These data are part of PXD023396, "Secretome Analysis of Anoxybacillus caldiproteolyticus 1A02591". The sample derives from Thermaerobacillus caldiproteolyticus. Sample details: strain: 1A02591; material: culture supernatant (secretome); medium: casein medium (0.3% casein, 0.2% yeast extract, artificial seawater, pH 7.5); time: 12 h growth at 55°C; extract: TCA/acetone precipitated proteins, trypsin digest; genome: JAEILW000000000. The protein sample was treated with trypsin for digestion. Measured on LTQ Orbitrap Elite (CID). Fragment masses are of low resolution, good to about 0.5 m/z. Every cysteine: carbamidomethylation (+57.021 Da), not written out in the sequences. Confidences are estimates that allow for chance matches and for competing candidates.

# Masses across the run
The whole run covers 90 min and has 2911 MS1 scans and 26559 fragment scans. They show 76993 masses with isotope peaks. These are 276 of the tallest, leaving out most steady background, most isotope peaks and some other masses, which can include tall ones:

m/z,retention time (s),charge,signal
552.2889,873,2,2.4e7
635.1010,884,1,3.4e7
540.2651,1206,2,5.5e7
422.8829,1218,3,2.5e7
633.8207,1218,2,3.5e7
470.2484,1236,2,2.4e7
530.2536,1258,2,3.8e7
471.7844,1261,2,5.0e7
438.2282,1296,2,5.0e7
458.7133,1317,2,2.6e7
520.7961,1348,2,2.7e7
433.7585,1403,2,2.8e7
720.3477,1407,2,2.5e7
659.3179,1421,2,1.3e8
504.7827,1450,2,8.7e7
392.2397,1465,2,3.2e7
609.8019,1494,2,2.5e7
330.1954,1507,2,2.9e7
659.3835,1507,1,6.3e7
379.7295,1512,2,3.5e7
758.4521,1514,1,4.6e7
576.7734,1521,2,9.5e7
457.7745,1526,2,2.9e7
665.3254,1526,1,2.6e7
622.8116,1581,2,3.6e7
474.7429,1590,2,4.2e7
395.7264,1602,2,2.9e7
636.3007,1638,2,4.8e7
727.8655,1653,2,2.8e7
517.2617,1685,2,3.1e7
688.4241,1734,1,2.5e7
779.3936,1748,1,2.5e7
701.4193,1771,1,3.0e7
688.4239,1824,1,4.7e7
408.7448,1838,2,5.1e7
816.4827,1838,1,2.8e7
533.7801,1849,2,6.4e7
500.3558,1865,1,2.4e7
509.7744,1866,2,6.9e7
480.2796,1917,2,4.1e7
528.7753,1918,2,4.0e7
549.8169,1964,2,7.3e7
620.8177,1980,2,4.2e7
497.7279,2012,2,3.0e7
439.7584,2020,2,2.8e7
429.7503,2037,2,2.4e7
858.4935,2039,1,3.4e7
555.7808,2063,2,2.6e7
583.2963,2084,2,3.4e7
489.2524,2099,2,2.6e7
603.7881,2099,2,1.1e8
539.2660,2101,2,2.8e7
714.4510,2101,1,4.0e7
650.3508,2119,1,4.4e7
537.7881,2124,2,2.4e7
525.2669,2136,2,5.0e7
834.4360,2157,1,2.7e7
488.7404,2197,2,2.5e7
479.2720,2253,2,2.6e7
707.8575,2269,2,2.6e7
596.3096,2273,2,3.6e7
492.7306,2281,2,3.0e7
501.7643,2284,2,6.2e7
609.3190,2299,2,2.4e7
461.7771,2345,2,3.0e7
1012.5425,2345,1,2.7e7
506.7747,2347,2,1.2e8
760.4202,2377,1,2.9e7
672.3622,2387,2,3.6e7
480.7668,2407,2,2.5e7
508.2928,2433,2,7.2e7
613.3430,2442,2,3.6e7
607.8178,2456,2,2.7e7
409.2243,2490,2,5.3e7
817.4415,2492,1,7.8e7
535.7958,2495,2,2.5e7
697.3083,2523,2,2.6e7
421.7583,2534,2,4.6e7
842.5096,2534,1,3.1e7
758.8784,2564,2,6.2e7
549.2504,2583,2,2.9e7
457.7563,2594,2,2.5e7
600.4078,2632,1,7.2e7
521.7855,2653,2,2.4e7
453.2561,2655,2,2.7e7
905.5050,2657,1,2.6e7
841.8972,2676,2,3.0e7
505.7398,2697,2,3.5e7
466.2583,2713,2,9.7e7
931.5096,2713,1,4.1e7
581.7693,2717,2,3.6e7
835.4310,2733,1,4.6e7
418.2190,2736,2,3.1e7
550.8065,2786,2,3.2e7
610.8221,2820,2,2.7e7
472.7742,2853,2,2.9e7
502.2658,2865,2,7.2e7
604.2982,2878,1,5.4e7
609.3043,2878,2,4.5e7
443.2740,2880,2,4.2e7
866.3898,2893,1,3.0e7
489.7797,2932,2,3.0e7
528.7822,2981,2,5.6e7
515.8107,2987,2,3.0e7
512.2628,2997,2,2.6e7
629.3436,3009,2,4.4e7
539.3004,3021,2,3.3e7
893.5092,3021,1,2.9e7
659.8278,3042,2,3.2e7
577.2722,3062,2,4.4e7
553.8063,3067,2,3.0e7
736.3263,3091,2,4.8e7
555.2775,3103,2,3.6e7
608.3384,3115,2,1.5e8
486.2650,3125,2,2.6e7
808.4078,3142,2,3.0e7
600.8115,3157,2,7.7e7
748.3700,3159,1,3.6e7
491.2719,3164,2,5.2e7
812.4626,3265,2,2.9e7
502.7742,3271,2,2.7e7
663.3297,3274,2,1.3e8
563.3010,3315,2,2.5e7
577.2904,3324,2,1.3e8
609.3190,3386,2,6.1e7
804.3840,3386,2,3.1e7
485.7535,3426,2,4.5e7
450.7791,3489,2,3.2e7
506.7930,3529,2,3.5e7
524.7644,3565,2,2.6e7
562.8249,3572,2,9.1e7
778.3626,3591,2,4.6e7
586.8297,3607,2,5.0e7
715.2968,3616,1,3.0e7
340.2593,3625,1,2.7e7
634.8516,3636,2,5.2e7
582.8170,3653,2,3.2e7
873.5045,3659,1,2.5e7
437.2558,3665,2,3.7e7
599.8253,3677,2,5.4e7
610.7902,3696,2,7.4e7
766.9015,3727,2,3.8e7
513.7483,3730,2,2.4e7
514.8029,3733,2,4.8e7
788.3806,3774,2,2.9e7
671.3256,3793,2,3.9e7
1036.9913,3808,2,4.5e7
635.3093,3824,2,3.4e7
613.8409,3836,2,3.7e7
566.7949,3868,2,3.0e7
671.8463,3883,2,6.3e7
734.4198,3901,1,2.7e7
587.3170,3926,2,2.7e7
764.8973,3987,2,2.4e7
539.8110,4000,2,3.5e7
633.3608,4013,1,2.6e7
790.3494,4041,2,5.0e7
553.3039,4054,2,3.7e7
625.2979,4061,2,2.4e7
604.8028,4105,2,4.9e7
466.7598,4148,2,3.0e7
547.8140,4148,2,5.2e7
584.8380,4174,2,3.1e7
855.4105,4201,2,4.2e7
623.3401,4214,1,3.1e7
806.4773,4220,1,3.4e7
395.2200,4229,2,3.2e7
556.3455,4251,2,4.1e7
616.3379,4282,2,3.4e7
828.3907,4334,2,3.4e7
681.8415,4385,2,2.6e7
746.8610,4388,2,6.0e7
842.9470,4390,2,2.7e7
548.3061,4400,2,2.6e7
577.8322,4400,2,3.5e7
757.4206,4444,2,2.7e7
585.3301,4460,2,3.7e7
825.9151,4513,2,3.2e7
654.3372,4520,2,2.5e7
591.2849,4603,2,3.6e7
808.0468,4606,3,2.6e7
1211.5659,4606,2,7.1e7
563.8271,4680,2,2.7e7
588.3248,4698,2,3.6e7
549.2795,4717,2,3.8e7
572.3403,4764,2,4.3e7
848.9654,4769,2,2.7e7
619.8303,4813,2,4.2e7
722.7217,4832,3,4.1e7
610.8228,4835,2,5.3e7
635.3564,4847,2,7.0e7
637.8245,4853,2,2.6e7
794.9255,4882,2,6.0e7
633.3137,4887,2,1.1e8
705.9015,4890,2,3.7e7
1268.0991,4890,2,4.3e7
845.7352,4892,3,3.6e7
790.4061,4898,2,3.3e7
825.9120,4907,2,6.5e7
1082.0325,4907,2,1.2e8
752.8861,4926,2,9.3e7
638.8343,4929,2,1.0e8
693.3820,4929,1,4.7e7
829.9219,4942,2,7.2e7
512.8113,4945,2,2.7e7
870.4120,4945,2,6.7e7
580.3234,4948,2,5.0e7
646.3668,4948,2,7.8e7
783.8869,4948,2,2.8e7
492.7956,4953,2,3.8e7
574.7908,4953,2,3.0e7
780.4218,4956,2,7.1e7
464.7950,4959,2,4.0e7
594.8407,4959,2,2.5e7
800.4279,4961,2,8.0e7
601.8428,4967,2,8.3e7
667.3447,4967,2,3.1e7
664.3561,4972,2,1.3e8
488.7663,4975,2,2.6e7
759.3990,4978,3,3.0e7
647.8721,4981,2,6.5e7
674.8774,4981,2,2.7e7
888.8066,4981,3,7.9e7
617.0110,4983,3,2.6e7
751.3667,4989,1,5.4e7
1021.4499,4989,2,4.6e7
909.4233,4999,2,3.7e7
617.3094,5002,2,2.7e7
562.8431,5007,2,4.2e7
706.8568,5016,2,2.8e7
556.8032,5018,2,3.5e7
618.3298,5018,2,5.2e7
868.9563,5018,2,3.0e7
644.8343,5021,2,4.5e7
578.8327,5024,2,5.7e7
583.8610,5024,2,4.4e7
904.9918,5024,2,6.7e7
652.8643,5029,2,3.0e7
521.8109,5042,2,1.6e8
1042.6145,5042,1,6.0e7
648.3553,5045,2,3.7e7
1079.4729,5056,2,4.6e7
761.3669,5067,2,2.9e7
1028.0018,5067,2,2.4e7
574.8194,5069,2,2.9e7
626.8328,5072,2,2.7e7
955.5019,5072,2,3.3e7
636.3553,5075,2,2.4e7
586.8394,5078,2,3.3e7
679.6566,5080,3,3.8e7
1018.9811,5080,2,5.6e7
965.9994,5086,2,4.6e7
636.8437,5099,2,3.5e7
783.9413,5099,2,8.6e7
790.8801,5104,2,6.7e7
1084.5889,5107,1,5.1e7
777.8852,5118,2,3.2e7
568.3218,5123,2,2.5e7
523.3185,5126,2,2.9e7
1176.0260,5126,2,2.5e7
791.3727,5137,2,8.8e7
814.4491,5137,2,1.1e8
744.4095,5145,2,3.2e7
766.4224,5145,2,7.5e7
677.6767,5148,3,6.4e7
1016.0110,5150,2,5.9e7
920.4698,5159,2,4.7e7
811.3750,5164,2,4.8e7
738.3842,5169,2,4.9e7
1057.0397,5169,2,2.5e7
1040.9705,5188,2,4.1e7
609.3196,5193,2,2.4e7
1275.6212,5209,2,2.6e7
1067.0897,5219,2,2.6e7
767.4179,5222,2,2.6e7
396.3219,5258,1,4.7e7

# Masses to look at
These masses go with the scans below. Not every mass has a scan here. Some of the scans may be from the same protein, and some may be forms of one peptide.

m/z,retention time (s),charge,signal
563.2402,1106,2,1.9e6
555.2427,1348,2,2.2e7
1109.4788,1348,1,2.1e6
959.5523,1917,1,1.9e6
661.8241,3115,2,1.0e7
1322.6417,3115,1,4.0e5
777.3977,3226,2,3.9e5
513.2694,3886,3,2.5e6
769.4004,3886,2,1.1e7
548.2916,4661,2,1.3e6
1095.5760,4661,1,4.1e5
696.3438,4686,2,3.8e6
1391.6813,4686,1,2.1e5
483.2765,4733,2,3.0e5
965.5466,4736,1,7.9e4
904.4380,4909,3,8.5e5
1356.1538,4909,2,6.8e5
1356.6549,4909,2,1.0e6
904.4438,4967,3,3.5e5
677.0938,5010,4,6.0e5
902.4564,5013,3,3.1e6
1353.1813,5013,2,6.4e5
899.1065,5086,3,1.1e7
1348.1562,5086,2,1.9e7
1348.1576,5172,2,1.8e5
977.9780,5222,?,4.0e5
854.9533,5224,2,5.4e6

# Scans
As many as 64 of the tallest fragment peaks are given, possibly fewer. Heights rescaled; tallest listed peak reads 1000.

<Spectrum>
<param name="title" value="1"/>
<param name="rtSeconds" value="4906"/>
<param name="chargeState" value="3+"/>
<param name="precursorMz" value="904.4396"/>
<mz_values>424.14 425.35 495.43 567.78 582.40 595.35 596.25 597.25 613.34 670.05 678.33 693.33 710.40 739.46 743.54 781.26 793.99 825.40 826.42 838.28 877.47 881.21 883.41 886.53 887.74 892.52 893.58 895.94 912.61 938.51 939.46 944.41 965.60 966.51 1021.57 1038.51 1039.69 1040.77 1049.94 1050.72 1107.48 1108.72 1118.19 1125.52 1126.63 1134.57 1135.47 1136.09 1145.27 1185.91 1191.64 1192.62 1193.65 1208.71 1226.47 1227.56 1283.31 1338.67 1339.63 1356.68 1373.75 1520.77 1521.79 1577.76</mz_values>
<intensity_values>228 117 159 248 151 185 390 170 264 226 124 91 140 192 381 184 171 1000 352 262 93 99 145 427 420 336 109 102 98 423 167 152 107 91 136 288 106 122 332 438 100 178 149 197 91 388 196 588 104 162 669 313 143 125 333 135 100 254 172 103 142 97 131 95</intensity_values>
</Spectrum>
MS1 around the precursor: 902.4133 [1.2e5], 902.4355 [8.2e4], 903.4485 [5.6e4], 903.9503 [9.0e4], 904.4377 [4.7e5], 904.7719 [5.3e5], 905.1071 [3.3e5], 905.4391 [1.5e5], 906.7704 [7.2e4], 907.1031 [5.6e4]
Fragment matches:
424.14	y3
567.78	y10^2
582.40	y5
595.35	b6-18
596.25	y11^2 or b6-17
613.34	b6
670.05	y12^2
678.33	b13-18^2
693.33	b7-17 or y6-17
710.40	b7 or y6
743.54	y13^2
793.99	y14^2
825.40	y7
826.42	y7 isotope
892.52	b9-18 or y16-18^2
938.51	y8
939.46	y8 isotope
1021.57	b10-17
1038.51	b10
1039.69	b10 isotope
1049.94	y19^2
1107.48	y20^2 or b11-18
1125.52	b11
1126.63	b11 isotope
1134.57	y10
1135.47	y10 isotope
1191.64	y11
1192.62	y11 isotope
1226.47	b23^2 or b12
1283.31	b24^2 or y24-18^2
1338.67	y12
1339.63	y12 isotope
1356.68	b13-17
1373.75	b13
1520.77	b14
1577.76	b15
Top candidate: QLTVGNPAEQSTFM[Oxidation]GPVIDQSAYNK
Confidence: 0.99
Source protein: 1-pyrroline-5-carboxylate dehydrogenase (rocA, A0A7V9ZA40, Thermaerobacillus caldiproteolyticus)

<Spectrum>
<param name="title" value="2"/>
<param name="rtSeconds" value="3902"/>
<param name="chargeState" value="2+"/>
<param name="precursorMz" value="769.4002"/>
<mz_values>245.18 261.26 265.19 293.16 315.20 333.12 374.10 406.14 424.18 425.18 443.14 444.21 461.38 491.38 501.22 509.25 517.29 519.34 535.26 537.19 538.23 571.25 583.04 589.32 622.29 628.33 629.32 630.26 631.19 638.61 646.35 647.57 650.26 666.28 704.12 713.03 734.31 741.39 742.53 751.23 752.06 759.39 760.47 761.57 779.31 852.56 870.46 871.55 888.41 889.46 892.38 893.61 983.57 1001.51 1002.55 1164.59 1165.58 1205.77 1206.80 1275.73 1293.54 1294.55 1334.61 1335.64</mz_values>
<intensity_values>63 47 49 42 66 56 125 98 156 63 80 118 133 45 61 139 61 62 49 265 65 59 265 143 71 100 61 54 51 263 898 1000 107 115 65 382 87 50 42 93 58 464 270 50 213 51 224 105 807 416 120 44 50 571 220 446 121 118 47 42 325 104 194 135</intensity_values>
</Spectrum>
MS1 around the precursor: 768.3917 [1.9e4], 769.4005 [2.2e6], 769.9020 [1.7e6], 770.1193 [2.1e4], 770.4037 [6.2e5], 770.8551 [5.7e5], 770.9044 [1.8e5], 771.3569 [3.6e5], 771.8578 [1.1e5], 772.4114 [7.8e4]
Fragment matches:
245.18	b2
333.12	y3
374.10	b3
443.14	y4-18
444.21	y4-17
461.38	y4
501.22	y9^2
509.25	a4
537.19	b4
538.23	b4 isotope
571.25	y5-18
583.04	y10^2
589.32	y5
622.29	a5
628.33	y6-18
646.35	y6
647.57	y11^2
650.26	b5
713.03	y12^2
741.39	y7-18
759.39	y7
779.31	b6
870.46	y8-18
871.55	y8-18 isotope
888.41	y8
889.46	y8 isotope
892.38	b7
983.57	y9-18
1001.51	y9
1002.55	y9 isotope
1164.59	y10
1165.58	y10 isotope
1275.73	y11-18
1293.54	y11
1294.55	y11 isotope
1334.61	b11
1335.64	b11 isotope
Top candidate: IMEYIEIGKQEGK
Confidence: 0.99
Source protein: 1-pyrroline-5-carboxylate dehydrogenase (rocA, A0A7V9ZA40, Thermaerobacillus caldiproteolyticus)

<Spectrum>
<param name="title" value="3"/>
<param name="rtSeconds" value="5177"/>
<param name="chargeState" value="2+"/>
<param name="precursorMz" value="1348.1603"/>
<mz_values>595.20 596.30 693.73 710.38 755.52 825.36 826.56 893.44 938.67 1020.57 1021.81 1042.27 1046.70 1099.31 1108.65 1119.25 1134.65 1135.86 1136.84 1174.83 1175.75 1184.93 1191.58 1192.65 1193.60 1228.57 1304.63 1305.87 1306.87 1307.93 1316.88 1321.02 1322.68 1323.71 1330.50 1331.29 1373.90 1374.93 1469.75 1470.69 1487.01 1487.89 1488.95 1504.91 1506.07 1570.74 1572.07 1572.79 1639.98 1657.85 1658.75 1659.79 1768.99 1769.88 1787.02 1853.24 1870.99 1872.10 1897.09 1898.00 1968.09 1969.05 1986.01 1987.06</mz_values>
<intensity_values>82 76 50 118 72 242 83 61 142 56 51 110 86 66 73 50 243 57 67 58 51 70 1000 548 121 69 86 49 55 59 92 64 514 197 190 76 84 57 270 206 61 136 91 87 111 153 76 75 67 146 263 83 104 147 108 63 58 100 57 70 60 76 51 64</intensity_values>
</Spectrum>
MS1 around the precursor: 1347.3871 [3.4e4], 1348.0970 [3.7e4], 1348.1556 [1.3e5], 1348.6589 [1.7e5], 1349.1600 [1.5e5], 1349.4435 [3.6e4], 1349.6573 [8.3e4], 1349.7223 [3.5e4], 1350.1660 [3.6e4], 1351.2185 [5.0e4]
Compared with scan 1, this peptide measures about 15.99 Da lighter. The peaks in common include scan 1's y7, y8, y10 and y11. Shifted by that mass, divided by the ion's charge: scan 1's y12 to 1322.68, y19^2 to 1042.27.
Fragment matches:
710.38	y6 or b7
825.36	y7
826.56	y7 isotope
893.44	b9-17
938.67	y8
1042.27	y19^2
1108.65	b11-17
1134.65	y10
1191.58	y11
1192.65	y11 isotope
1304.63	y12-18
1322.68	y12
1323.71	y12 isotope
1469.75	y13
1470.69	y13 isotope
1570.74	y14
1657.85	y15
1658.75	b16
1659.79	b16 isotope
1870.99	b18
Top candidate: QLTVGNPAEQSTFMGPVIDQSAYNK
Confidence: 0.99
Source protein: 1-pyrroline-5-carboxylate dehydrogenase (rocA, A0A7V9ZA40, Thermaerobacillus caldiproteolyticus)

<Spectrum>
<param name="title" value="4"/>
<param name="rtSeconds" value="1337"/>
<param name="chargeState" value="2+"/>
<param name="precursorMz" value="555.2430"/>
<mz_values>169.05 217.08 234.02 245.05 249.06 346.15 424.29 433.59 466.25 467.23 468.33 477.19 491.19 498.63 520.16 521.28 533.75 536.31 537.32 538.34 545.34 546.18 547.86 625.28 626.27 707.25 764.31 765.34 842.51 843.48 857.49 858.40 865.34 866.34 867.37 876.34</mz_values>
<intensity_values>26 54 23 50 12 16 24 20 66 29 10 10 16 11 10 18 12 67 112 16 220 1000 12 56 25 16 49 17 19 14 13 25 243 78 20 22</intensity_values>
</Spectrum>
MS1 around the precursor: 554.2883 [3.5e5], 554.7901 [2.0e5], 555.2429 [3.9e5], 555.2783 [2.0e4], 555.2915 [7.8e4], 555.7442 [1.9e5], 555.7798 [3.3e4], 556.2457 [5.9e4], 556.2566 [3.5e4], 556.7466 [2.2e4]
Fragment matches:
234.02	y2
245.05	b2
424.29	y9-18^2
546.18	precursor-18^2
764.31	y8
765.34	y8 isotope
858.40	b9-18
865.34	y9
866.34	y9 isotope
876.34	b9
Top candidate: LMTGGEGDDSK
Confidence: 0.99
Source protein: 1-pyrroline-5-carboxylate dehydrogenase (rocA, A0A7V9ZA40, Thermaerobacillus caldiproteolyticus)

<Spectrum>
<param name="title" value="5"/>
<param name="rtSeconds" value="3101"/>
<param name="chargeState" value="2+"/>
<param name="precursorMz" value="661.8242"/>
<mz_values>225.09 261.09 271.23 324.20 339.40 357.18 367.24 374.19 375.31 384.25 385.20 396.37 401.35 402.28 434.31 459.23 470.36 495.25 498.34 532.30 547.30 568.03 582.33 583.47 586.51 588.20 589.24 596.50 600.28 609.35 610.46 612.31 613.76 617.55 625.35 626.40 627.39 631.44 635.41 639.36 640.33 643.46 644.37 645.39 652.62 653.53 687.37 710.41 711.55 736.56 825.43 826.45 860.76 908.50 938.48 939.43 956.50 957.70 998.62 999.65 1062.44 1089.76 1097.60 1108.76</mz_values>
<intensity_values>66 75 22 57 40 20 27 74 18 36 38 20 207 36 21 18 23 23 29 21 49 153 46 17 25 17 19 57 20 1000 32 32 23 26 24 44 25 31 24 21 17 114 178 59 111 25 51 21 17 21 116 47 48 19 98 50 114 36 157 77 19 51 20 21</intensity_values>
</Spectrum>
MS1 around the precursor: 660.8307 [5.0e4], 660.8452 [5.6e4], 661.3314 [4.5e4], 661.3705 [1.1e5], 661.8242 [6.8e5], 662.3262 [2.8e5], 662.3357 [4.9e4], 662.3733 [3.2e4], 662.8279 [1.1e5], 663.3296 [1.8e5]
Relative to scan 3, this peptide measures about 1372.67 Da lighter. The peaks in common include scan 3's y7 and y8. Moved by the same mass: scan 3's b18 to 498.34 (b5 here).
Fragment matches:
261.09	y2
357.18	a4
367.24	b4-18
385.20	b4
470.36	a5
495.25	y4
498.34	b5
568.03	y10^2
582.33	y5
583.47	y5 isotope
652.62	precursor-18^2
710.41	y6
825.43	y7
826.45	y7 isotope
938.48	y8
939.43	y8 isotope
1062.44	b10
Top candidate: MGPVIDQSAYNK
Confidence: 0.99
Source protein: 1-pyrroline-5-carboxylate dehydrogenase (rocA, A0A7V9ZA40, Thermaerobacillus caldiproteolyticus)

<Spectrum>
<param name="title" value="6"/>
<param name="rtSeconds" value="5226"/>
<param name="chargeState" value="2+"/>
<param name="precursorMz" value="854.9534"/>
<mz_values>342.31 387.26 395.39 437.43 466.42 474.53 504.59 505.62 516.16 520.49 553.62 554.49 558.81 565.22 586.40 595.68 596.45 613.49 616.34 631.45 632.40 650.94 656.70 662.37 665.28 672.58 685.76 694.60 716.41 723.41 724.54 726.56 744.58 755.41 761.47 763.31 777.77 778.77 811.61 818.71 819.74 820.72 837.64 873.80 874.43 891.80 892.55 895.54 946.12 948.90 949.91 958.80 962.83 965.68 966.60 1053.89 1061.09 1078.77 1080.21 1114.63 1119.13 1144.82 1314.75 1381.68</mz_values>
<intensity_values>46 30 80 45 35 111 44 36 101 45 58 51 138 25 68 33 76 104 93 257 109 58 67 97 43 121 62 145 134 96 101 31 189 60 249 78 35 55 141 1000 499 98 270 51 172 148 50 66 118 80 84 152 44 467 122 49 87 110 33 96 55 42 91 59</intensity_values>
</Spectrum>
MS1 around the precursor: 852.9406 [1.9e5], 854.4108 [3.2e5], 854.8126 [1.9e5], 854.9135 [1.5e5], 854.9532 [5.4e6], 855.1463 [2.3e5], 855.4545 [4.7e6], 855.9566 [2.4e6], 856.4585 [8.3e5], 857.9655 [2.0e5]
Fragment matches:
395.39	y3
466.42	y4
474.53	a4 or y9-18^2
613.49	b5-18
631.45	b5
632.40	b5 isotope
716.41	a6
726.56	b6-18
744.58	b6
761.47	y7
818.71	y8
819.74	y8 isotope
874.43	b7-17
891.80	b7
965.68	y9
966.60	y9 isotope
1078.77	y10
1144.82	b10
1314.75	b12
Top candidate: IMQEEIFGPVVAFTK
Confidence: 0.90
Source protein: 1-pyrroline-5-carboxylate dehydrogenase (rocA, A0A7V9ZA40, Thermaerobacillus caldiproteolyticus)

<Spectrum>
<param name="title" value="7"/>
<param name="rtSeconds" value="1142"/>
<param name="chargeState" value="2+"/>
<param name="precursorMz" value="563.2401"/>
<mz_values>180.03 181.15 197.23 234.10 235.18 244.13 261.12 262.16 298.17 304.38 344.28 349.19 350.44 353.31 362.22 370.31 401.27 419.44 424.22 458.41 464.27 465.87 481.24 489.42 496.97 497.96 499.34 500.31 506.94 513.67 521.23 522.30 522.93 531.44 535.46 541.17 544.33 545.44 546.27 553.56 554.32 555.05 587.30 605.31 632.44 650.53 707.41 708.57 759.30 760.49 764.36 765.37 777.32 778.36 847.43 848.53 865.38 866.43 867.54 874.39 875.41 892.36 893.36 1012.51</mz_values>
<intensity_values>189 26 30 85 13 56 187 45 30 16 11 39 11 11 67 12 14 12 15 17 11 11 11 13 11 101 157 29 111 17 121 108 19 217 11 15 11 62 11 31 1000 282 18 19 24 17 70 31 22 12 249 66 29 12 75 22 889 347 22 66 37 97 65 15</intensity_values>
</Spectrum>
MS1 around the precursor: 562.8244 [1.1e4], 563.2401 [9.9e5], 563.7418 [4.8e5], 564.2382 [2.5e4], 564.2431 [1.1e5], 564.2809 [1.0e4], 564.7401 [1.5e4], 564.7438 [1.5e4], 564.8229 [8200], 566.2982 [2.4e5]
Against scan 4, the neutral mass is about 15.99 Da heavier. Shared peaks include that scan's y2, y8 and y9. Moved by the same mass: scan 4's b2 to 261.12, b9 to 892.36.
Fragment matches:
234.10	y2
244.13	b2-17
261.12	b2
349.19	y3
362.22	b3
497.96	y10-18^2
506.94	y10^2
521.23	y5
554.32	precursor-18^2
555.05	precursor-17^2
605.31	b6
707.41	y7
708.57	y7 isotope
759.30	b8-18
760.49	b8-18 isotope
764.36	y8
765.37	y8 isotope
777.32	b8
778.36	b8 isotope
847.43	y9-18
848.53	y9-18 isotope
865.38	y9
866.43	y9 isotope
874.39	b9-18
875.41	b9-18 isotope
892.36	b9
893.36	b9 isotope
Top candidate: LM[Oxidation]TGGEGDDSK
Confidence: 0.99
Source protein: 1-pyrroline-5-carboxylate dehydrogenase (rocA, A0A7V9ZA40, Thermaerobacillus caldiproteolyticus)

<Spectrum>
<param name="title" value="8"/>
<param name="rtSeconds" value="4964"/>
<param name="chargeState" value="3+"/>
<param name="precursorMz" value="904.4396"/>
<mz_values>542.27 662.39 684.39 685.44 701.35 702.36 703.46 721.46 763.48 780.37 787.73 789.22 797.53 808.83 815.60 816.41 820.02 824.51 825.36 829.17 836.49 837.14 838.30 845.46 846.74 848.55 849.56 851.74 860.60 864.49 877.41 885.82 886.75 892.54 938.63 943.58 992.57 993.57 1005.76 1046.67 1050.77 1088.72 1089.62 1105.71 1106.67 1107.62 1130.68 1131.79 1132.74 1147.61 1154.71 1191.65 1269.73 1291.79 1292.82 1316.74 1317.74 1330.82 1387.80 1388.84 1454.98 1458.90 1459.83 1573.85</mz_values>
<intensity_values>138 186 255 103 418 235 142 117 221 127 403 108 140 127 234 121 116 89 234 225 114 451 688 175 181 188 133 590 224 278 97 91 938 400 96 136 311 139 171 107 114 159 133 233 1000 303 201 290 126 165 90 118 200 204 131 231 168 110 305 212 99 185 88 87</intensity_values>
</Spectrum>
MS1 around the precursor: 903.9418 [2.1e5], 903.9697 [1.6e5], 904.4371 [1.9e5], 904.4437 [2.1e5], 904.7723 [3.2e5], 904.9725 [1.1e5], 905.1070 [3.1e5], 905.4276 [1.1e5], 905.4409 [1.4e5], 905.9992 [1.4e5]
The same precursor as scan 1. The peaks in common include that scan's y7, y8 and y11.
Fragment matches:
763.48	b8-18
780.37	b15-18^2
825.36	y7
838.30	b16^2
892.54	b9-18 or y16-18^2
938.63	y8
992.57	b19-18^2 or y18-18^2
1106.67	y20^2
1191.65	y11
Top candidate: QLTVGNPAEQSTFM[Oxidation]GPVIDQSAYNK
Confidence: 0.90
Source protein: 1-pyrroline-5-carboxylate dehydrogenase (rocA, A0A7V9ZA40, Thermaerobacillus caldiproteolyticus)

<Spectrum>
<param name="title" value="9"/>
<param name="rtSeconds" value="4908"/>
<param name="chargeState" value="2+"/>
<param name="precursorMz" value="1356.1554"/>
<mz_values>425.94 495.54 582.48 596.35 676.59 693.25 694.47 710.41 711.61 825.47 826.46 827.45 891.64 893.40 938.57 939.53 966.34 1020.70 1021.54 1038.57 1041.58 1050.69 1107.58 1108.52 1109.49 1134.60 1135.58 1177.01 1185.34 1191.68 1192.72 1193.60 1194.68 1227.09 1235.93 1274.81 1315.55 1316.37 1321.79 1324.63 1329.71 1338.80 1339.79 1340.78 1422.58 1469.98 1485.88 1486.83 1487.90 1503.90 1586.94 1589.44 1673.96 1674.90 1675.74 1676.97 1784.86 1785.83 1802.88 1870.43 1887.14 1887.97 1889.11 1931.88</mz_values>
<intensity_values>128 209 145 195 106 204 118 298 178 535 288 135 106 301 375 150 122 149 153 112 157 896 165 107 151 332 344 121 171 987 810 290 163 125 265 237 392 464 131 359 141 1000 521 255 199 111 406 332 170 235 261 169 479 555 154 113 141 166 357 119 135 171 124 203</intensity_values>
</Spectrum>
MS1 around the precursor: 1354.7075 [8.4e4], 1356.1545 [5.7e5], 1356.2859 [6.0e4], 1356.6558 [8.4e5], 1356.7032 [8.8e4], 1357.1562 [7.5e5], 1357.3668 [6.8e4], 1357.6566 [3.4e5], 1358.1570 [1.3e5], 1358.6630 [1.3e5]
The same neutral mass as scan 1, in a different charge state and at about the same time. The peaks in common include scan 1's b10, y5, y7, y8, y10, y11 and y12.
Fragment matches:
495.54	y4
582.48	y5
596.35	b6-17
710.41	y6 or b7
825.47	y7
826.46	y7 isotope
893.40	b9-17
938.57	y8
939.53	y8 isotope
966.34	y17^2
1020.70	b10-18 or y9-17
1021.54	b10-17
1038.57	b10
1107.58	b11-18
1134.60	y10
1135.58	y21^2
1185.34	y22^2
1191.68	y11
1192.72	y11 isotope
1235.93	y23^2
1321.79	y12-17
1338.80	y12
1339.79	y12 isotope
1485.88	y13
1486.83	y13 isotope
1503.90	b14-17
1586.94	y14
1673.96	y15
1674.90	b16
1675.74	b16 isotope
1784.86	y16-17
1785.83	y16-17 isotope
1887.14	b18
1887.97	b18 isotope
Top candidate: QLTVGNPAEQSTFM[Oxidation]GPVIDQSAYNK
Confidence: 0.99
Source protein: 1-pyrroline-5-carboxylate dehydrogenase (rocA, A0A7V9ZA40, Thermaerobacillus caldiproteolyticus)

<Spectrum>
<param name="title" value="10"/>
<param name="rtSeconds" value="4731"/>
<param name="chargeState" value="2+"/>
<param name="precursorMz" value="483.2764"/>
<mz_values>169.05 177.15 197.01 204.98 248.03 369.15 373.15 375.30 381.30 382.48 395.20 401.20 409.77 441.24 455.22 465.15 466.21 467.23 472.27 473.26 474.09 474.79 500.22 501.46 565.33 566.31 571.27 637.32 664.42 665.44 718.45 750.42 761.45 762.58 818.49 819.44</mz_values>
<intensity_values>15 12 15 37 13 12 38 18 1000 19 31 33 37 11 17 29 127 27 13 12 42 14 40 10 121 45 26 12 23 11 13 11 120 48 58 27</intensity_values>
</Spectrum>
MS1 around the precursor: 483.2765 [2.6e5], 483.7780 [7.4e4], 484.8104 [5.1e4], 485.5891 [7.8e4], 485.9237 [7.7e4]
Compared with scan 6, this peptide measures about 743.35 Da lighter. Recurring here: that scan's y3, y4, y7 and y8. Moved by the same mass: that scan's b10 to 401.20 (b4 here), b12 to 571.27 (b6 here).
Fragment matches:
204.98	b2
373.15	a4
381.30	y7^2
395.20	y3
401.20	b4
409.77	y8^2
466.21	y4
467.23	y4 isotope
500.22	b5
565.33	y5
566.31	y5 isotope
571.27	b6
664.42	y6
665.44	y6 isotope
761.45	y7
762.58	y7 isotope
818.49	y8
819.44	b8
Top candidate: FGPVVAFTK
Confidence: 0.99
Source protein: 1-pyrroline-5-carboxylate dehydrogenase (rocA, A0A7V9ZA40, Thermaerobacillus caldiproteolyticus)

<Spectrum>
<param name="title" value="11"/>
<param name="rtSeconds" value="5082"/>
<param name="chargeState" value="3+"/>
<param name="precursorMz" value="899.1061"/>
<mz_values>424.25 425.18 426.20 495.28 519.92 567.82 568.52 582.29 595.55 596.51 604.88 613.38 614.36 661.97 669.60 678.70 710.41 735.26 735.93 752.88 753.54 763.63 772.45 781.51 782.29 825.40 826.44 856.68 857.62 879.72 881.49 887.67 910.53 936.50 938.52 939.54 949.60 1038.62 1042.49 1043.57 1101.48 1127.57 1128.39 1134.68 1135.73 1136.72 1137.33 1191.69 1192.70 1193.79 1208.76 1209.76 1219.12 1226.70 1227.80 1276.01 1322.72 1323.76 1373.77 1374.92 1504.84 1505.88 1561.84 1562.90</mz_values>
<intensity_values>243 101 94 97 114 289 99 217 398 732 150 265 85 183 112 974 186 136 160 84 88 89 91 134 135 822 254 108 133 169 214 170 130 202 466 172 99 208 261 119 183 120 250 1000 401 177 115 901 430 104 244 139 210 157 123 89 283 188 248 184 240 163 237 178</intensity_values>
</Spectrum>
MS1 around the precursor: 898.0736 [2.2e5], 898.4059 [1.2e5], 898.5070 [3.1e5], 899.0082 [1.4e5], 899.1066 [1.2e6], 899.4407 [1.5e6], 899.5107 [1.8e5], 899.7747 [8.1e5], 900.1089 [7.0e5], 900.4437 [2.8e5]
The same neutral mass as scan 3, in a different charge state, but 2 min earlier. The peaks in common include scan 3's y7, y8, y10, y11 and y12.
Fragment matches:
424.25	y3
495.28	y4
567.82	y10^2
582.29	y5
596.51	y11^2
604.88	b12-18^2
613.38	b6
614.36	b6 isotope
661.97	y12^2
678.70	b13-18^2
710.41	y6
752.88	b14^2
772.45	b15-18^2
781.51	b8
825.40	y7
826.44	y7 isotope
879.72	b17^2
910.53	b9
938.52	y8
939.54	y8 isotope
1038.62	b10
1127.57	y21^2 or b22-18^2
1134.68	y10
1135.73	y10 isotope
1191.69	y11
1192.70	y11 isotope
1226.70	b12
1322.72	y12
1323.76	y12 isotope
1373.77	b13
1374.92	b13 isotope
1504.84	b14
1505.88	b14 isotope
1561.84	b15
1562.90	b15 isotope
Top candidate: QLTVGNPAEQSTFMGPVIDQSAYNK
Confidence: 0.98
Source protein: 1-pyrroline-5-carboxylate dehydrogenase (rocA, A0A7V9ZA40, Thermaerobacillus caldiproteolyticus)

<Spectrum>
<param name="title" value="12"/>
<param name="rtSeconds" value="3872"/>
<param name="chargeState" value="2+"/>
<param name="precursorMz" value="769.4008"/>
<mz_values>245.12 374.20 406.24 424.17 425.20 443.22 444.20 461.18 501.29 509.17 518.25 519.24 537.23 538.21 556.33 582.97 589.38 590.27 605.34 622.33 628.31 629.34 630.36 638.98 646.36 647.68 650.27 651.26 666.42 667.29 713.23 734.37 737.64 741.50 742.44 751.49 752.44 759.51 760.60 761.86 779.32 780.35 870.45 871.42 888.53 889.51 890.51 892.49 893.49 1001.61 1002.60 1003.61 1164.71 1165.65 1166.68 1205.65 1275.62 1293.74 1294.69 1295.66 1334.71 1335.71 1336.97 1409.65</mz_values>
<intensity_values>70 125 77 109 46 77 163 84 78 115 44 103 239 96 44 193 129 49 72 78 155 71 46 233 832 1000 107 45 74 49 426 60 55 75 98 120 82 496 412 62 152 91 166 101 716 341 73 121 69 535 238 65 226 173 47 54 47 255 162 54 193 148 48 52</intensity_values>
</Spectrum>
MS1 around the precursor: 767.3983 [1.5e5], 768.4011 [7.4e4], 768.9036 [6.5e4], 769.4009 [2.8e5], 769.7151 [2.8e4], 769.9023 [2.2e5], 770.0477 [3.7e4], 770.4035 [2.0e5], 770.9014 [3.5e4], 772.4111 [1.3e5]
Same precursor as scan 2 and at about the same time. The peaks in common include that scan's y8, y9, y9^2, y10, y10^2, y11, y11^2 and y12^2.
Fragment matches:
245.12	b2
374.20	b3
443.22	y4-18
444.20	y4-17
461.18	y4
501.29	y9^2
519.24	b4-18
537.23	b4
538.21	b4 isotope
582.97	y10^2
589.38	y5
590.27	y5 isotope
622.33	a5
628.31	y6-18
646.36	y6
647.68	y11^2
650.27	b5
651.26	b5 isotope
713.23	y12^2
741.50	y7-18
742.44	y7-17
759.51	y7
779.32	b6
780.35	b6 isotope
870.45	y8-18
871.42	y8-18 isotope
888.53	y8
889.51	y8 isotope
892.49	b7
893.49	b7 isotope
1001.61	y9
1002.60	y9 isotope
1164.71	y10
1165.65	y10 isotope
1205.65	b10
1275.62	y11-18
1293.74	y11
1294.69	y11 isotope
1334.71	b11
1335.71	b11 isotope
Top candidate: IMEYIEIGKQEGK
Confidence: 0.99
Source protein: 1-pyrroline-5-carboxylate dehydrogenase (rocA, A0A7V9ZA40, Thermaerobacillus caldiproteolyticus)

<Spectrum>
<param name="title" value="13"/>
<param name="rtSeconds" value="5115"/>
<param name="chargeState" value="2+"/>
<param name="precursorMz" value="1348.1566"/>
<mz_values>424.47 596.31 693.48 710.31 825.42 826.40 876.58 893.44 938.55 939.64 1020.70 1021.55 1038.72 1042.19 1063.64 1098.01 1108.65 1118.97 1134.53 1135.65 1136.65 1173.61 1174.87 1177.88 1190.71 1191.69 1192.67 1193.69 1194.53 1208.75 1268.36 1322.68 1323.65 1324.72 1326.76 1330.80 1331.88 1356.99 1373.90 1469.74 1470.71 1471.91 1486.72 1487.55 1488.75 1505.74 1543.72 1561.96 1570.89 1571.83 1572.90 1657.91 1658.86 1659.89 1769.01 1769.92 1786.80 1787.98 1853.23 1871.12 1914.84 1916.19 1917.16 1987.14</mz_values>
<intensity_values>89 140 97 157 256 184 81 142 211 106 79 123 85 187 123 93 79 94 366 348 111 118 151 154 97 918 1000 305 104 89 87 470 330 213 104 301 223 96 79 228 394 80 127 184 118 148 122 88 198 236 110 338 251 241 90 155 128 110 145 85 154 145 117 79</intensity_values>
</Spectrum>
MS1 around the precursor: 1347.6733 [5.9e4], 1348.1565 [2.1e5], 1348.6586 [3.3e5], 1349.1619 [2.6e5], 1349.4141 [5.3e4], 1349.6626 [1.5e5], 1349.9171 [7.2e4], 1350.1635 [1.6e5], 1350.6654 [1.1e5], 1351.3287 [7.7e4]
The same neutral mass as scan 11, at another charge. Recurring here: that scan's b13, y7, y8, y10, y11 and y12.
Fragment matches:
596.31	b6-17
693.48	b7-17
710.31	y6 or b7
825.42	y7
893.44	b9-17
938.55	y8
939.64	y8 isotope
1020.70	b10-18
1021.55	b10-17
1042.19	y19^2
1108.65	b11-17
1134.53	y10
1173.61	y11-18
1191.69	y11
1322.68	y12
1323.65	y12 isotope
1373.90	b13
1469.74	y13
1486.72	b14-18
1543.72	b15-18
1570.89	y14
1571.83	y14 isotope
1657.91	y15
1658.86	b16
1659.89	b16 isotope
1871.12	b18
1914.84	y17
Top candidate: QLTVGNPAEQSTFMGPVIDQSAYNK
Confidence: 0.99
Source protein: 1-pyrroline-5-carboxylate dehydrogenase (rocA, A0A7V9ZA40, Thermaerobacillus caldiproteolyticus)

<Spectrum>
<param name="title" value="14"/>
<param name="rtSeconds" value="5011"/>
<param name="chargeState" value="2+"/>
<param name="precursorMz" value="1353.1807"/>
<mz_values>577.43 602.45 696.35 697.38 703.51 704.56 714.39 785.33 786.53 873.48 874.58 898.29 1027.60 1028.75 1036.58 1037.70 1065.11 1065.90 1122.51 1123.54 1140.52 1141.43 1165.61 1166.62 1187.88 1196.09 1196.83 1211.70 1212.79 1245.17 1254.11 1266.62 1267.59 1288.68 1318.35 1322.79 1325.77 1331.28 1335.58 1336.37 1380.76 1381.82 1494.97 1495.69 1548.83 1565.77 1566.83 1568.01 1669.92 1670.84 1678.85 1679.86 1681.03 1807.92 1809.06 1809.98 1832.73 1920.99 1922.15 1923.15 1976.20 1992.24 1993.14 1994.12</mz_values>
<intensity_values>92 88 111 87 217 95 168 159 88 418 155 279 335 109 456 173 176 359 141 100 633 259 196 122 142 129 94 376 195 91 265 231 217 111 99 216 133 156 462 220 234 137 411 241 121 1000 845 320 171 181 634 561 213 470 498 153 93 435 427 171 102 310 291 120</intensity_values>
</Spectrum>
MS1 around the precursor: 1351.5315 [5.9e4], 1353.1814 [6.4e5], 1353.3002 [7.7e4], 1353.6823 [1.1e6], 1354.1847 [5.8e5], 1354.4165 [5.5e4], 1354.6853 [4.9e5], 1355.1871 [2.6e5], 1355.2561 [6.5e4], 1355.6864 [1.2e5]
Fragment matches:
602.45	y6
696.35	b6-18
703.51	y7
704.56	y7 isotope
714.39	b6
785.33	b7
786.53	b7 isotope
873.48	y9
874.58	y9 isotope
898.29	b8
1027.60	b9
1028.75	b9 isotope
1036.58	y10
1037.70	y10 isotope
1065.11	y20^2
1122.51	b10-18
1140.52	b10
1141.43	b10 isotope
1165.61	y11
1166.62	y11 isotope
1196.09	y22^2
1211.70	b11
1212.79	b11 isotope
1254.11	y23^2
1266.62	y12
1267.59	y12 isotope
1325.77	b12
1380.76	y13
1381.82	y13 isotope
1494.97	y14
1548.83	y15-17
1565.77	y15
1566.83	y15 isotope
1669.92	b15
1670.84	b15 isotope
1678.85	y16
1679.86	y16 isotope
1807.92	y17
1809.06	y17 isotope
1832.73	b16
1920.99	y18
1922.15	y18 isotope
1992.24	y19
1993.14	y19 isotope
Top candidate: AKDFDHALEIANNTEYGLTGAVISR
Confidence: 0.99
Source protein: 1-pyrroline-5-carboxylate dehydrogenase (rocA, A0A7V9ZA40, Thermaerobacillus caldiproteolyticus)

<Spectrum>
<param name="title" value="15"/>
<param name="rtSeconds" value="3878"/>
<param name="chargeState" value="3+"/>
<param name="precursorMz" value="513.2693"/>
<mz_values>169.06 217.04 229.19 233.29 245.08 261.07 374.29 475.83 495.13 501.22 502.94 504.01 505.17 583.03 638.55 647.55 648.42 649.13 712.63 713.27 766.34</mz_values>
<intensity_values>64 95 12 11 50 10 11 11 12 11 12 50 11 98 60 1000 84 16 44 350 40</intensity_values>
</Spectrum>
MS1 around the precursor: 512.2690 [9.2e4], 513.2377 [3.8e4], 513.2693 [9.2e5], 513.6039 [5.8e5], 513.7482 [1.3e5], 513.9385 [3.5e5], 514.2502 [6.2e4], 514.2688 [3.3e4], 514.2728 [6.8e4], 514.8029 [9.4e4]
The same neutral mass as scan 2, in a different charge state and at about the same time. The peaks in common include scan 2's b2, y10^2, y11^2 and y12^2.
Fragment matches:
217.04	a2
245.08	b2
583.03	y10^2
638.55	y11-18^2
647.55	y11^2
713.27	y12^2
Top candidate: IMEYIEIGKQEGK
Confidence: 0.90
Source protein: 1-pyrroline-5-carboxylate dehydrogenase (rocA, A0A7V9ZA40, Thermaerobacillus caldiproteolyticus)

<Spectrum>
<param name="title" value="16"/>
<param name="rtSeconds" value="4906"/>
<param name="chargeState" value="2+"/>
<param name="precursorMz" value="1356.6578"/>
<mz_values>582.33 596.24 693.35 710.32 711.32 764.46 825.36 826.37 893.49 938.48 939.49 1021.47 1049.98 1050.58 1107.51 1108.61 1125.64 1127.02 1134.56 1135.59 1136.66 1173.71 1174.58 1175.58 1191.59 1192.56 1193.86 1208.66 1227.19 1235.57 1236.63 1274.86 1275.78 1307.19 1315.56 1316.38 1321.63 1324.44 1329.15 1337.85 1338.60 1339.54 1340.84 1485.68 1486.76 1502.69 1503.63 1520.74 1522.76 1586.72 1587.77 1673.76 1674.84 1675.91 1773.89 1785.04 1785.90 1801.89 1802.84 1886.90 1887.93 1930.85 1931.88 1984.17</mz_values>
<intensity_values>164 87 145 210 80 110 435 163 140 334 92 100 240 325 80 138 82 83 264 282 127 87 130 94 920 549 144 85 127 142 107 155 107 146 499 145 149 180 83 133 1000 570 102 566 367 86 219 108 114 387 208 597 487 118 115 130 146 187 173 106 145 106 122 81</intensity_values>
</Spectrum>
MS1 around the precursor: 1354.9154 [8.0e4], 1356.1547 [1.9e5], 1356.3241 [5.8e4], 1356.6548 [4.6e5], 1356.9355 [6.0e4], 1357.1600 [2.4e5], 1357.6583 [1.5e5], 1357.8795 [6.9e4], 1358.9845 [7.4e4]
Fragment matches:
582.33	y5
596.24	b6-17
693.35	b7-17 or y6-17
710.32	y6 or b7
764.46	b8-17
825.36	y7
826.37	y7 isotope
893.49	b9-17
938.48	y8
939.49	y8 isotope
1021.47	b10-17
1049.98	y19^2
1107.51	b11-18
1108.61	b11-17
1125.64	b11
1134.56	y10
1135.59	y21^2
1174.58	y11-17
1175.58	y11-17 isotope
1191.59	y11
1192.56	y11 isotope
1208.66	b12-18
1235.57	y23^2
1321.63	y12-17
1338.60	y12
1339.54	y12 isotope
1485.68	y13
1486.76	y13 isotope
1502.69	b14-18
1503.63	b14-17
1520.74	b14
1586.72	y14
1587.77	y14 isotope
1673.76	y15
1773.89	b17
1801.89	y16
1802.84	y16 isotope
1886.90	b18
1887.93	b18 isotope
1930.85	y17
1931.88	y17 isotope
Top candidate: QLTVGNPAEQSTFM[Oxidation]GPVIDQSAYNK via the M+1 peak
Confidence: 0.99
Source protein: 1-pyrroline-5-carboxylate dehydrogenase (rocA, A0A7V9ZA40, Thermaerobacillus caldiproteolyticus)

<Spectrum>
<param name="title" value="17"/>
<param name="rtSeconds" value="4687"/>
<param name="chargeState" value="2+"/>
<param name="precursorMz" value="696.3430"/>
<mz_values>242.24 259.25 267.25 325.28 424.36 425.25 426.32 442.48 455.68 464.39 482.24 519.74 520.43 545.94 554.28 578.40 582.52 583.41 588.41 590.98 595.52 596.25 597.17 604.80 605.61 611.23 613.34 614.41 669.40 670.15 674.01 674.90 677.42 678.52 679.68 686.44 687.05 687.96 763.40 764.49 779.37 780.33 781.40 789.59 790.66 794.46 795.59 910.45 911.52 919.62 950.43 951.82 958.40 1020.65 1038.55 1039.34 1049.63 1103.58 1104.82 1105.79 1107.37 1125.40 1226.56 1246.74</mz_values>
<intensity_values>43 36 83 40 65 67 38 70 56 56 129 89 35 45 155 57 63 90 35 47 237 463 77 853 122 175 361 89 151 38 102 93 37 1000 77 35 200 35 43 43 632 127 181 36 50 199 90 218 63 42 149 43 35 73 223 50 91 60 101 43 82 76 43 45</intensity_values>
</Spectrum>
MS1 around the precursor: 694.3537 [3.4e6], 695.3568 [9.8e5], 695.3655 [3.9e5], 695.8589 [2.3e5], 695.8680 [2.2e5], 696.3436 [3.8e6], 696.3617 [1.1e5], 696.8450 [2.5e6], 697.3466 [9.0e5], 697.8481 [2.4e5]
Compared with scan 11, this peptide measures about 1303.63 Da lighter. Recurring here: that scan's b6, b8, b9, b10 and b12.
Fragment matches:
242.24	b2
267.25	y2
325.28	b3-18
424.36	b4-18
425.25	b4-17
482.24	y4 or b5-17
596.25	b6-17
597.17	b6-17 isotope
611.23	y5
613.34	b6
614.41	b6 isotope
763.40	b8-18
764.49	b8-17
779.37	y7
780.33	y7 isotope
781.40	b8
910.45	b9
911.52	b9 isotope
950.43	y9
1020.65	b10-18
1038.55	b10
1049.63	y10
1226.56	b12
Top candidate: QLTVGNPAEQSTF
Confidence: 0.99
Source protein: 1-pyrroline-5-carboxylate dehydrogenase (rocA, A0A7V9ZA40, Thermaerobacillus caldiproteolyticus)

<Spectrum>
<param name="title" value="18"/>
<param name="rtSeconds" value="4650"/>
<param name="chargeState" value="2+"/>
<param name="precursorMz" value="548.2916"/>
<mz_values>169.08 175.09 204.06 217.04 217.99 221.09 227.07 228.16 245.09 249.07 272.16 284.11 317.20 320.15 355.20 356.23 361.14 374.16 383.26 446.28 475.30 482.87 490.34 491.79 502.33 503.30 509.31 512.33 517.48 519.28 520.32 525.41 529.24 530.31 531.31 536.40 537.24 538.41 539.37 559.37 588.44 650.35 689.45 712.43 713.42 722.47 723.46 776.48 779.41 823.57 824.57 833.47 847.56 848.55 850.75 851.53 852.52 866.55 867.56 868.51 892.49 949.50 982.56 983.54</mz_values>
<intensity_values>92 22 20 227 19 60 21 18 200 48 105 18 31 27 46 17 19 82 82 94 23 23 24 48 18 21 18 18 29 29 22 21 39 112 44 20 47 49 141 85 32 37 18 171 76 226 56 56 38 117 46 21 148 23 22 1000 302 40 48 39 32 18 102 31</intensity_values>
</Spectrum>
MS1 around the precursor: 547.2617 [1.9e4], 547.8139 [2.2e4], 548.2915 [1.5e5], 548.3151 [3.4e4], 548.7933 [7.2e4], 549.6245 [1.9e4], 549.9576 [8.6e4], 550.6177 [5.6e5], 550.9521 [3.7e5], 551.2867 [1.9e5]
Compared with scan 2, this peptide measures about 442.22 Da lighter. The peaks in common include scan 2's b2, b3, b4, b5, b6 and b7. Moved by the same mass: that scan's y7 to 317.20 (y3 here), y8 to 446.28 (y4 here), y9 to 559.37 (y5 here), y10 to 722.47 (y6 here), y11 to 851.53 (y7 here).
Fragment matches:
217.04	a2
227.07	b2-18
245.09	b2
317.20	y3
374.16	b3
446.28	y4
491.79	y8^2
519.28	b4-18
537.24	b4
539.37	precursor-18^2
559.37	y5
650.35	b5
722.47	y6
723.46	y6 isotope
779.41	b6
833.47	y7-18
851.53	y7
852.52	y7 isotope
892.49	b7
949.50	b8
982.56	y8
983.54	y8 isotope
Top candidate: IMEYIEIGK
Confidence: 0.99
Source protein: 1-pyrroline-5-carboxylate dehydrogenase (rocA, A0A7V9ZA40, Thermaerobacillus caldiproteolyticus)

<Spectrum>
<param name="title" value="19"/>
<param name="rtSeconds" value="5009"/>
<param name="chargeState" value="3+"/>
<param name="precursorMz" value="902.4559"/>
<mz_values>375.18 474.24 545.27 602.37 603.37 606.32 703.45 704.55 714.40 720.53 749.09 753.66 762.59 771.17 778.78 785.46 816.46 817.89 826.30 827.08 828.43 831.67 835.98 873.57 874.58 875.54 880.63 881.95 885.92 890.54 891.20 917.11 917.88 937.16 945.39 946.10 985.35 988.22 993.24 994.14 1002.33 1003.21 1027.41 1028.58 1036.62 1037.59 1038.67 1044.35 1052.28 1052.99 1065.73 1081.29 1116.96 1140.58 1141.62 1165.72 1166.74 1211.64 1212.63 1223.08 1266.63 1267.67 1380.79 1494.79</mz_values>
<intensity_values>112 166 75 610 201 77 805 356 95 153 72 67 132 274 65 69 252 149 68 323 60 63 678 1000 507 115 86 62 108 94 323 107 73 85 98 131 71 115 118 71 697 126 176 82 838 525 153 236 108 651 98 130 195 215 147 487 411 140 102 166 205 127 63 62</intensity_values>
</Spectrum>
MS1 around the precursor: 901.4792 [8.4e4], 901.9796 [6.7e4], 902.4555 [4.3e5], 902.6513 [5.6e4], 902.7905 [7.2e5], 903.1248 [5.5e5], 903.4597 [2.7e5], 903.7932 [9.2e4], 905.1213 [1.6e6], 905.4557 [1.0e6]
Same neutral mass as scan 14, at another charge and at about the same time. Shared peaks include scan 14's y6, y7, y9, y10, y11, y12, y13 and y14.
Fragment matches:
375.18	y3
474.24	y4
545.27	y5
602.37	y6
603.37	y6 isotope
606.32	b11^2
703.45	y7
704.55	y7 isotope
714.40	b6
720.53	b13^2
749.09	y21^3
771.17	b14^2
785.46	b7
816.46	y8
826.30	b15-18^2
873.57	y9
874.58	y9 isotope
917.11	b16^2
945.39	b17^2
1002.33	b18^2
1027.41	b9
1028.58	b9 isotope
1036.62	y10
1037.59	y10 isotope
1052.99	b19^2
1081.29	b20^2
1116.96	b21^2
1140.58	b10
1141.62	b10 isotope
1165.72	y11
1166.74	y11 isotope
1211.64	b11
1212.63	b11 isotope
1223.08	b23^2
1266.63	y12
1267.67	y12 isotope
1380.79	y13
1494.79	y14
Top candidate: AKDFDHALEIANNTEYGLTGAVISR
Confidence: 0.99
Source protein: 1-pyrroline-5-carboxylate dehydrogenase (rocA, A0A7V9ZA40, Thermaerobacillus caldiproteolyticus)

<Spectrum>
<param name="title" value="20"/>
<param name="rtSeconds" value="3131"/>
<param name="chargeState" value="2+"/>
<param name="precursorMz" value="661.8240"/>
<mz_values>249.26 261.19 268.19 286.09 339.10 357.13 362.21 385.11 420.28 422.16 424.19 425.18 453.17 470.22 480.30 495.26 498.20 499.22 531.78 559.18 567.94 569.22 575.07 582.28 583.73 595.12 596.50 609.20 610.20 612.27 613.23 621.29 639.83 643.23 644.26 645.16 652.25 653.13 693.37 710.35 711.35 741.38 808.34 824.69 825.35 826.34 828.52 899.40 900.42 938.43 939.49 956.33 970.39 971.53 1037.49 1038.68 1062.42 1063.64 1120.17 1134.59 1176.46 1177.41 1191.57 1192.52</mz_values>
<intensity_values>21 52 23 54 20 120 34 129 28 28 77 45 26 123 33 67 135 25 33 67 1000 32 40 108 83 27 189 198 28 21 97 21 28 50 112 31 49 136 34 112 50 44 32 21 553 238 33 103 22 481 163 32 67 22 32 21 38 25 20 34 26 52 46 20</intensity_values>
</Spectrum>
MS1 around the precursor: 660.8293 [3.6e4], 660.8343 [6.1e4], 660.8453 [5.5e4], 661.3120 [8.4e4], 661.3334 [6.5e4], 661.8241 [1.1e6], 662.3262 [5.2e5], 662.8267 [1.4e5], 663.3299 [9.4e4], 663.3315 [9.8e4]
Same precursor as scan 5. The peaks in common include scan 5's b10, y2, y4, y5, y6, y7, y8 and y10^2.
Fragment matches:
261.19	y2
268.19	b3-18
286.09	b3
357.13	a4
385.11	b4
424.19	y3
470.22	a5
480.30	b5-18
495.26	y4
498.20	b5
499.22	b5 isotope
567.94	y10^2
582.28	y5
596.50	y11^2
613.23	b6
653.13	precursor-18^2
693.37	y6-17
710.35	y6
711.35	y6 isotope
741.38	b7
808.34	y7-17
825.35	y7
826.34	y7 isotope
828.52	b8
899.40	b9
900.42	b9 isotope
938.43	y8
939.49	y8 isotope
1037.49	y9
1038.68	y9 isotope
1062.42	b10
1134.59	y10
1176.46	b11
1191.57	y11
1192.52	y11 isotope
Top candidate: MGPVIDQSAYNK
Confidence: 0.99
Source protein: 1-pyrroline-5-carboxylate dehydrogenase (rocA, A0A7V9ZA40, Thermaerobacillus caldiproteolyticus)

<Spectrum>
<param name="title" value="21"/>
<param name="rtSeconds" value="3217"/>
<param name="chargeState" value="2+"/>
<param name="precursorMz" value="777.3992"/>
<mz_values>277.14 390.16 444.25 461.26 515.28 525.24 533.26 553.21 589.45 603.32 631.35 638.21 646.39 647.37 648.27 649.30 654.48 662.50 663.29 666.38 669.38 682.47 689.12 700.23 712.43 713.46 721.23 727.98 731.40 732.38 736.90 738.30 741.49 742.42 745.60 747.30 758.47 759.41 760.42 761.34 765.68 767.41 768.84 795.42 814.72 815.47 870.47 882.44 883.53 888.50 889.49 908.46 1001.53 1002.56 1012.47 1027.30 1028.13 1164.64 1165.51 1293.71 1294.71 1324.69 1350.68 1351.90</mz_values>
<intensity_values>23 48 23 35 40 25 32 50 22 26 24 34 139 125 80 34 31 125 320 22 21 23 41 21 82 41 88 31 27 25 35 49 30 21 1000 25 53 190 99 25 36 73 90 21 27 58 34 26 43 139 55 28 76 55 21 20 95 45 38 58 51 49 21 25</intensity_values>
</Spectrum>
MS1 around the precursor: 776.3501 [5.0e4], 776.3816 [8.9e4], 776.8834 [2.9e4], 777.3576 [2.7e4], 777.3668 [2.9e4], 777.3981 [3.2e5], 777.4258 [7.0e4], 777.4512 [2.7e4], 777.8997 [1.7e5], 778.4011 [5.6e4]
Compared with scan 12, the neutral mass is about 16.00 Da heavier. The peaks in common include that scan's y4, y5, y6, y7, y8, y9, y10 and y11. Shifted by that mass: that scan's b3 to 390.16, b4 to 553.21, b5 to 666.38, b6 to 795.42, b7 to 908.46.
Fragment matches:
390.16	b3
444.25	y4-17
461.26	y4
525.24	a4
553.21	b4
589.45	y5
646.39	y6
666.38	b5
721.23	y12^2
741.49	y7-18
759.41	y7
760.42	y7 isotope
795.42	b6
870.47	y8-18
888.50	y8
889.49	y8 isotope
908.46	b7
1001.53	y9
1002.56	y9 isotope
1164.64	y10
1165.51	y10 isotope
1293.71	y11
1294.71	y11 isotope
1350.68	b11
Top candidate: IM[Oxidation]EYIEIGKQEGK
Confidence: 0.99
Source protein: 1-pyrroline-5-carboxylate dehydrogenase (rocA, A0A7V9ZA40, Thermaerobacillus caldiproteolyticus)

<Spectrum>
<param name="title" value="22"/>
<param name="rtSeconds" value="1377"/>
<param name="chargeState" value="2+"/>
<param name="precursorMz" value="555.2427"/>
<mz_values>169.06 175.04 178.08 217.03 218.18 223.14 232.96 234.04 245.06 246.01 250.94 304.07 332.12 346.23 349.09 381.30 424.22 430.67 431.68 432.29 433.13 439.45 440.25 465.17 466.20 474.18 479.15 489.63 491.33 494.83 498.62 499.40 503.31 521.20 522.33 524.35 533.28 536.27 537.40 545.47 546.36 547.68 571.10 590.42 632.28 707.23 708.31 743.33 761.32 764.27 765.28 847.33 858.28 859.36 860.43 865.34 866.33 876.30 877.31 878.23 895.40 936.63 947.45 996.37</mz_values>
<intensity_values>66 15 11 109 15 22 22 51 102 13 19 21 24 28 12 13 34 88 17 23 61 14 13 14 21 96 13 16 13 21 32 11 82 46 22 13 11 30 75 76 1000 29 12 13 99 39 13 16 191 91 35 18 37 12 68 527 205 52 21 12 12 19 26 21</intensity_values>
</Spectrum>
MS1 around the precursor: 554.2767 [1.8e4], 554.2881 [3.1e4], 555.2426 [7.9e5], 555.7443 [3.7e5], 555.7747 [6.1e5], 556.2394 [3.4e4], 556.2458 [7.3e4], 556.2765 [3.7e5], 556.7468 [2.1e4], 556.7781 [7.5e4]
Same precursor as scan 4. Recurring here: scan 4's b2, b9, y2, y8 and y9.
Fragment matches:
217.03	a2 or y2-17
234.04	y2
245.06	b2
332.12	y3-17
346.23	b3
432.29	a5
433.13	y9^2
498.62	y10^2
521.20	y5
546.36	precursor-18^2
632.28	y6-18
707.23	y7
708.31	y7 isotope
761.32	b8
764.27	y8
765.28	y8 isotope
858.28	b9-18
859.36	b9-18 isotope
865.34	y9
866.33	y9 isotope
876.30	b9
877.31	b9 isotope
996.37	y10
Top candidate: LMTGGEGDDSK
Confidence: 0.99
Source protein: 1-pyrroline-5-carboxylate dehydrogenase (rocA, A0A7V9ZA40, Thermaerobacillus caldiproteolyticus)

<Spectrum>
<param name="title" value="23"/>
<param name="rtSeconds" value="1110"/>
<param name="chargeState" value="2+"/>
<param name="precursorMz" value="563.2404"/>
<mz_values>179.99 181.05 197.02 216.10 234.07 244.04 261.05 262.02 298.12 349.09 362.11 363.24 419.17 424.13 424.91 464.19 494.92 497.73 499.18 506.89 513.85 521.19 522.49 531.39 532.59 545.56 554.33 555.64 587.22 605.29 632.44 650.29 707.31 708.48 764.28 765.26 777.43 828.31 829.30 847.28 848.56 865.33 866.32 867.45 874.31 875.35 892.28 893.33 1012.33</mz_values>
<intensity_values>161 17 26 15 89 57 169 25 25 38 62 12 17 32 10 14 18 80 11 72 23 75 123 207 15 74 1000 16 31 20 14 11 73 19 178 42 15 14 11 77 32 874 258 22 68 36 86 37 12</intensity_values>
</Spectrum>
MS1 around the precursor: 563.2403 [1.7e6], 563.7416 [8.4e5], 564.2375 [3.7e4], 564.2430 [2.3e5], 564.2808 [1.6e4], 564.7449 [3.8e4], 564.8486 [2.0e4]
The same precursor as scan 7. The peaks in common include scan 7's b9, y2, y3, y5, y7, y8, y9 and y10^2.
Fragment matches:
234.07	y2
244.04	b2-17
261.05	b2
349.09	y3
362.11	b3
363.24	b3 isotope
419.17	b4
424.13	y9-18^2
464.19	y4
497.73	y10-18^2
506.89	y10^2
521.19	y5
554.33	precursor-18^2
587.22	b6-18
605.29	b6
707.31	y7
708.48	y7 isotope
764.28	y8
765.26	y8 isotope
847.28	y9-18
865.33	y9
866.32	y9 isotope
874.31	b9-18
875.35	b9-18 isotope
892.28	b9
893.33	b9 isotope
Top candidate: LM[Oxidation]TGGEGDDSK
Confidence: 0.99
Source protein: 1-pyrroline-5-carboxylate dehydrogenase (rocA, A0A7V9ZA40, Thermaerobacillus caldiproteolyticus)

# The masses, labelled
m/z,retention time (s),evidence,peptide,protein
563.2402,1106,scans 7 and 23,LM[Oxidation]TGGEGDDSK,rocA
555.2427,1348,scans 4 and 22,LMTGGEGDDSK,rocA
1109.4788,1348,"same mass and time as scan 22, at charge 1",LMTGGEGDDSK,rocA
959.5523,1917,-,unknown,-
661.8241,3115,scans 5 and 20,MGPVIDQSAYNK,rocA
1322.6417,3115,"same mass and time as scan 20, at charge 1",MGPVIDQSAYNK,rocA
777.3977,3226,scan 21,IM[Oxidation]EYIEIGKQEGK,rocA
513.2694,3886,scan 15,IMEYIEIGKQEGK,rocA
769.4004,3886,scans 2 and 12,IMEYIEIGKQEGK,rocA
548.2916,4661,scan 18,IMEYIEIGK,rocA
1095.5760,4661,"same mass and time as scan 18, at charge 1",IMEYIEIGK,rocA
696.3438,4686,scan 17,QLTVGNPAEQSTF,rocA
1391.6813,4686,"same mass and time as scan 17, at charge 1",QLTVGNPAEQSTF,rocA
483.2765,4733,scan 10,FGPVVAFTK,rocA
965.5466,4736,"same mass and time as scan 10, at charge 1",FGPVVAFTK,rocA
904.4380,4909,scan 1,QLTVGNPAEQSTFM[Oxidation]GPVIDQSAYNK,rocA
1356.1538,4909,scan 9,QLTVGNPAEQSTFM[Oxidation]GPVIDQSAYNK,rocA
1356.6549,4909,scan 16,QLTVGNPAEQSTFM[Oxidation]GPVIDQSAYNK via the M+1 peak,rocA
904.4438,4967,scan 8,QLTVGNPAEQSTFM[Oxidation]GPVIDQSAYNK,rocA
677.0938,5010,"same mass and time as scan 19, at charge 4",AKDFDHALEIANNTEYGLTGAVISR,rocA
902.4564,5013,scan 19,AKDFDHALEIANNTEYGLTGAVISR,rocA
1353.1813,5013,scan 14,AKDFDHALEIANNTEYGLTGAVISR,rocA
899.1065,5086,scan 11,QLTVGNPAEQSTFMGPVIDQSAYNK,rocA
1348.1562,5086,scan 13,QLTVGNPAEQSTFMGPVIDQSAYNK,rocA
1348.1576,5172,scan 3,QLTVGNPAEQSTFMGPVIDQSAYNK,rocA
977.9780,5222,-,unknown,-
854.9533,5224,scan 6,IMQEEIFGPVVAFTK,rocA

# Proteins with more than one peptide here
- Scans 1, 2, 3, 4, 5, 6, 7, 8, 9, 10, 11, 12, 13, 14, 15, 16, 17, 18, 19, 20, 21, 22 and 23: 9 peptides of 1-pyrroline-5-carboxylate dehydrogenase (rocA, A0A7V9ZA40, Thermaerobacillus caldiproteolyticus). These scans cover residues 346-394 and 412-451 of its 515 residues.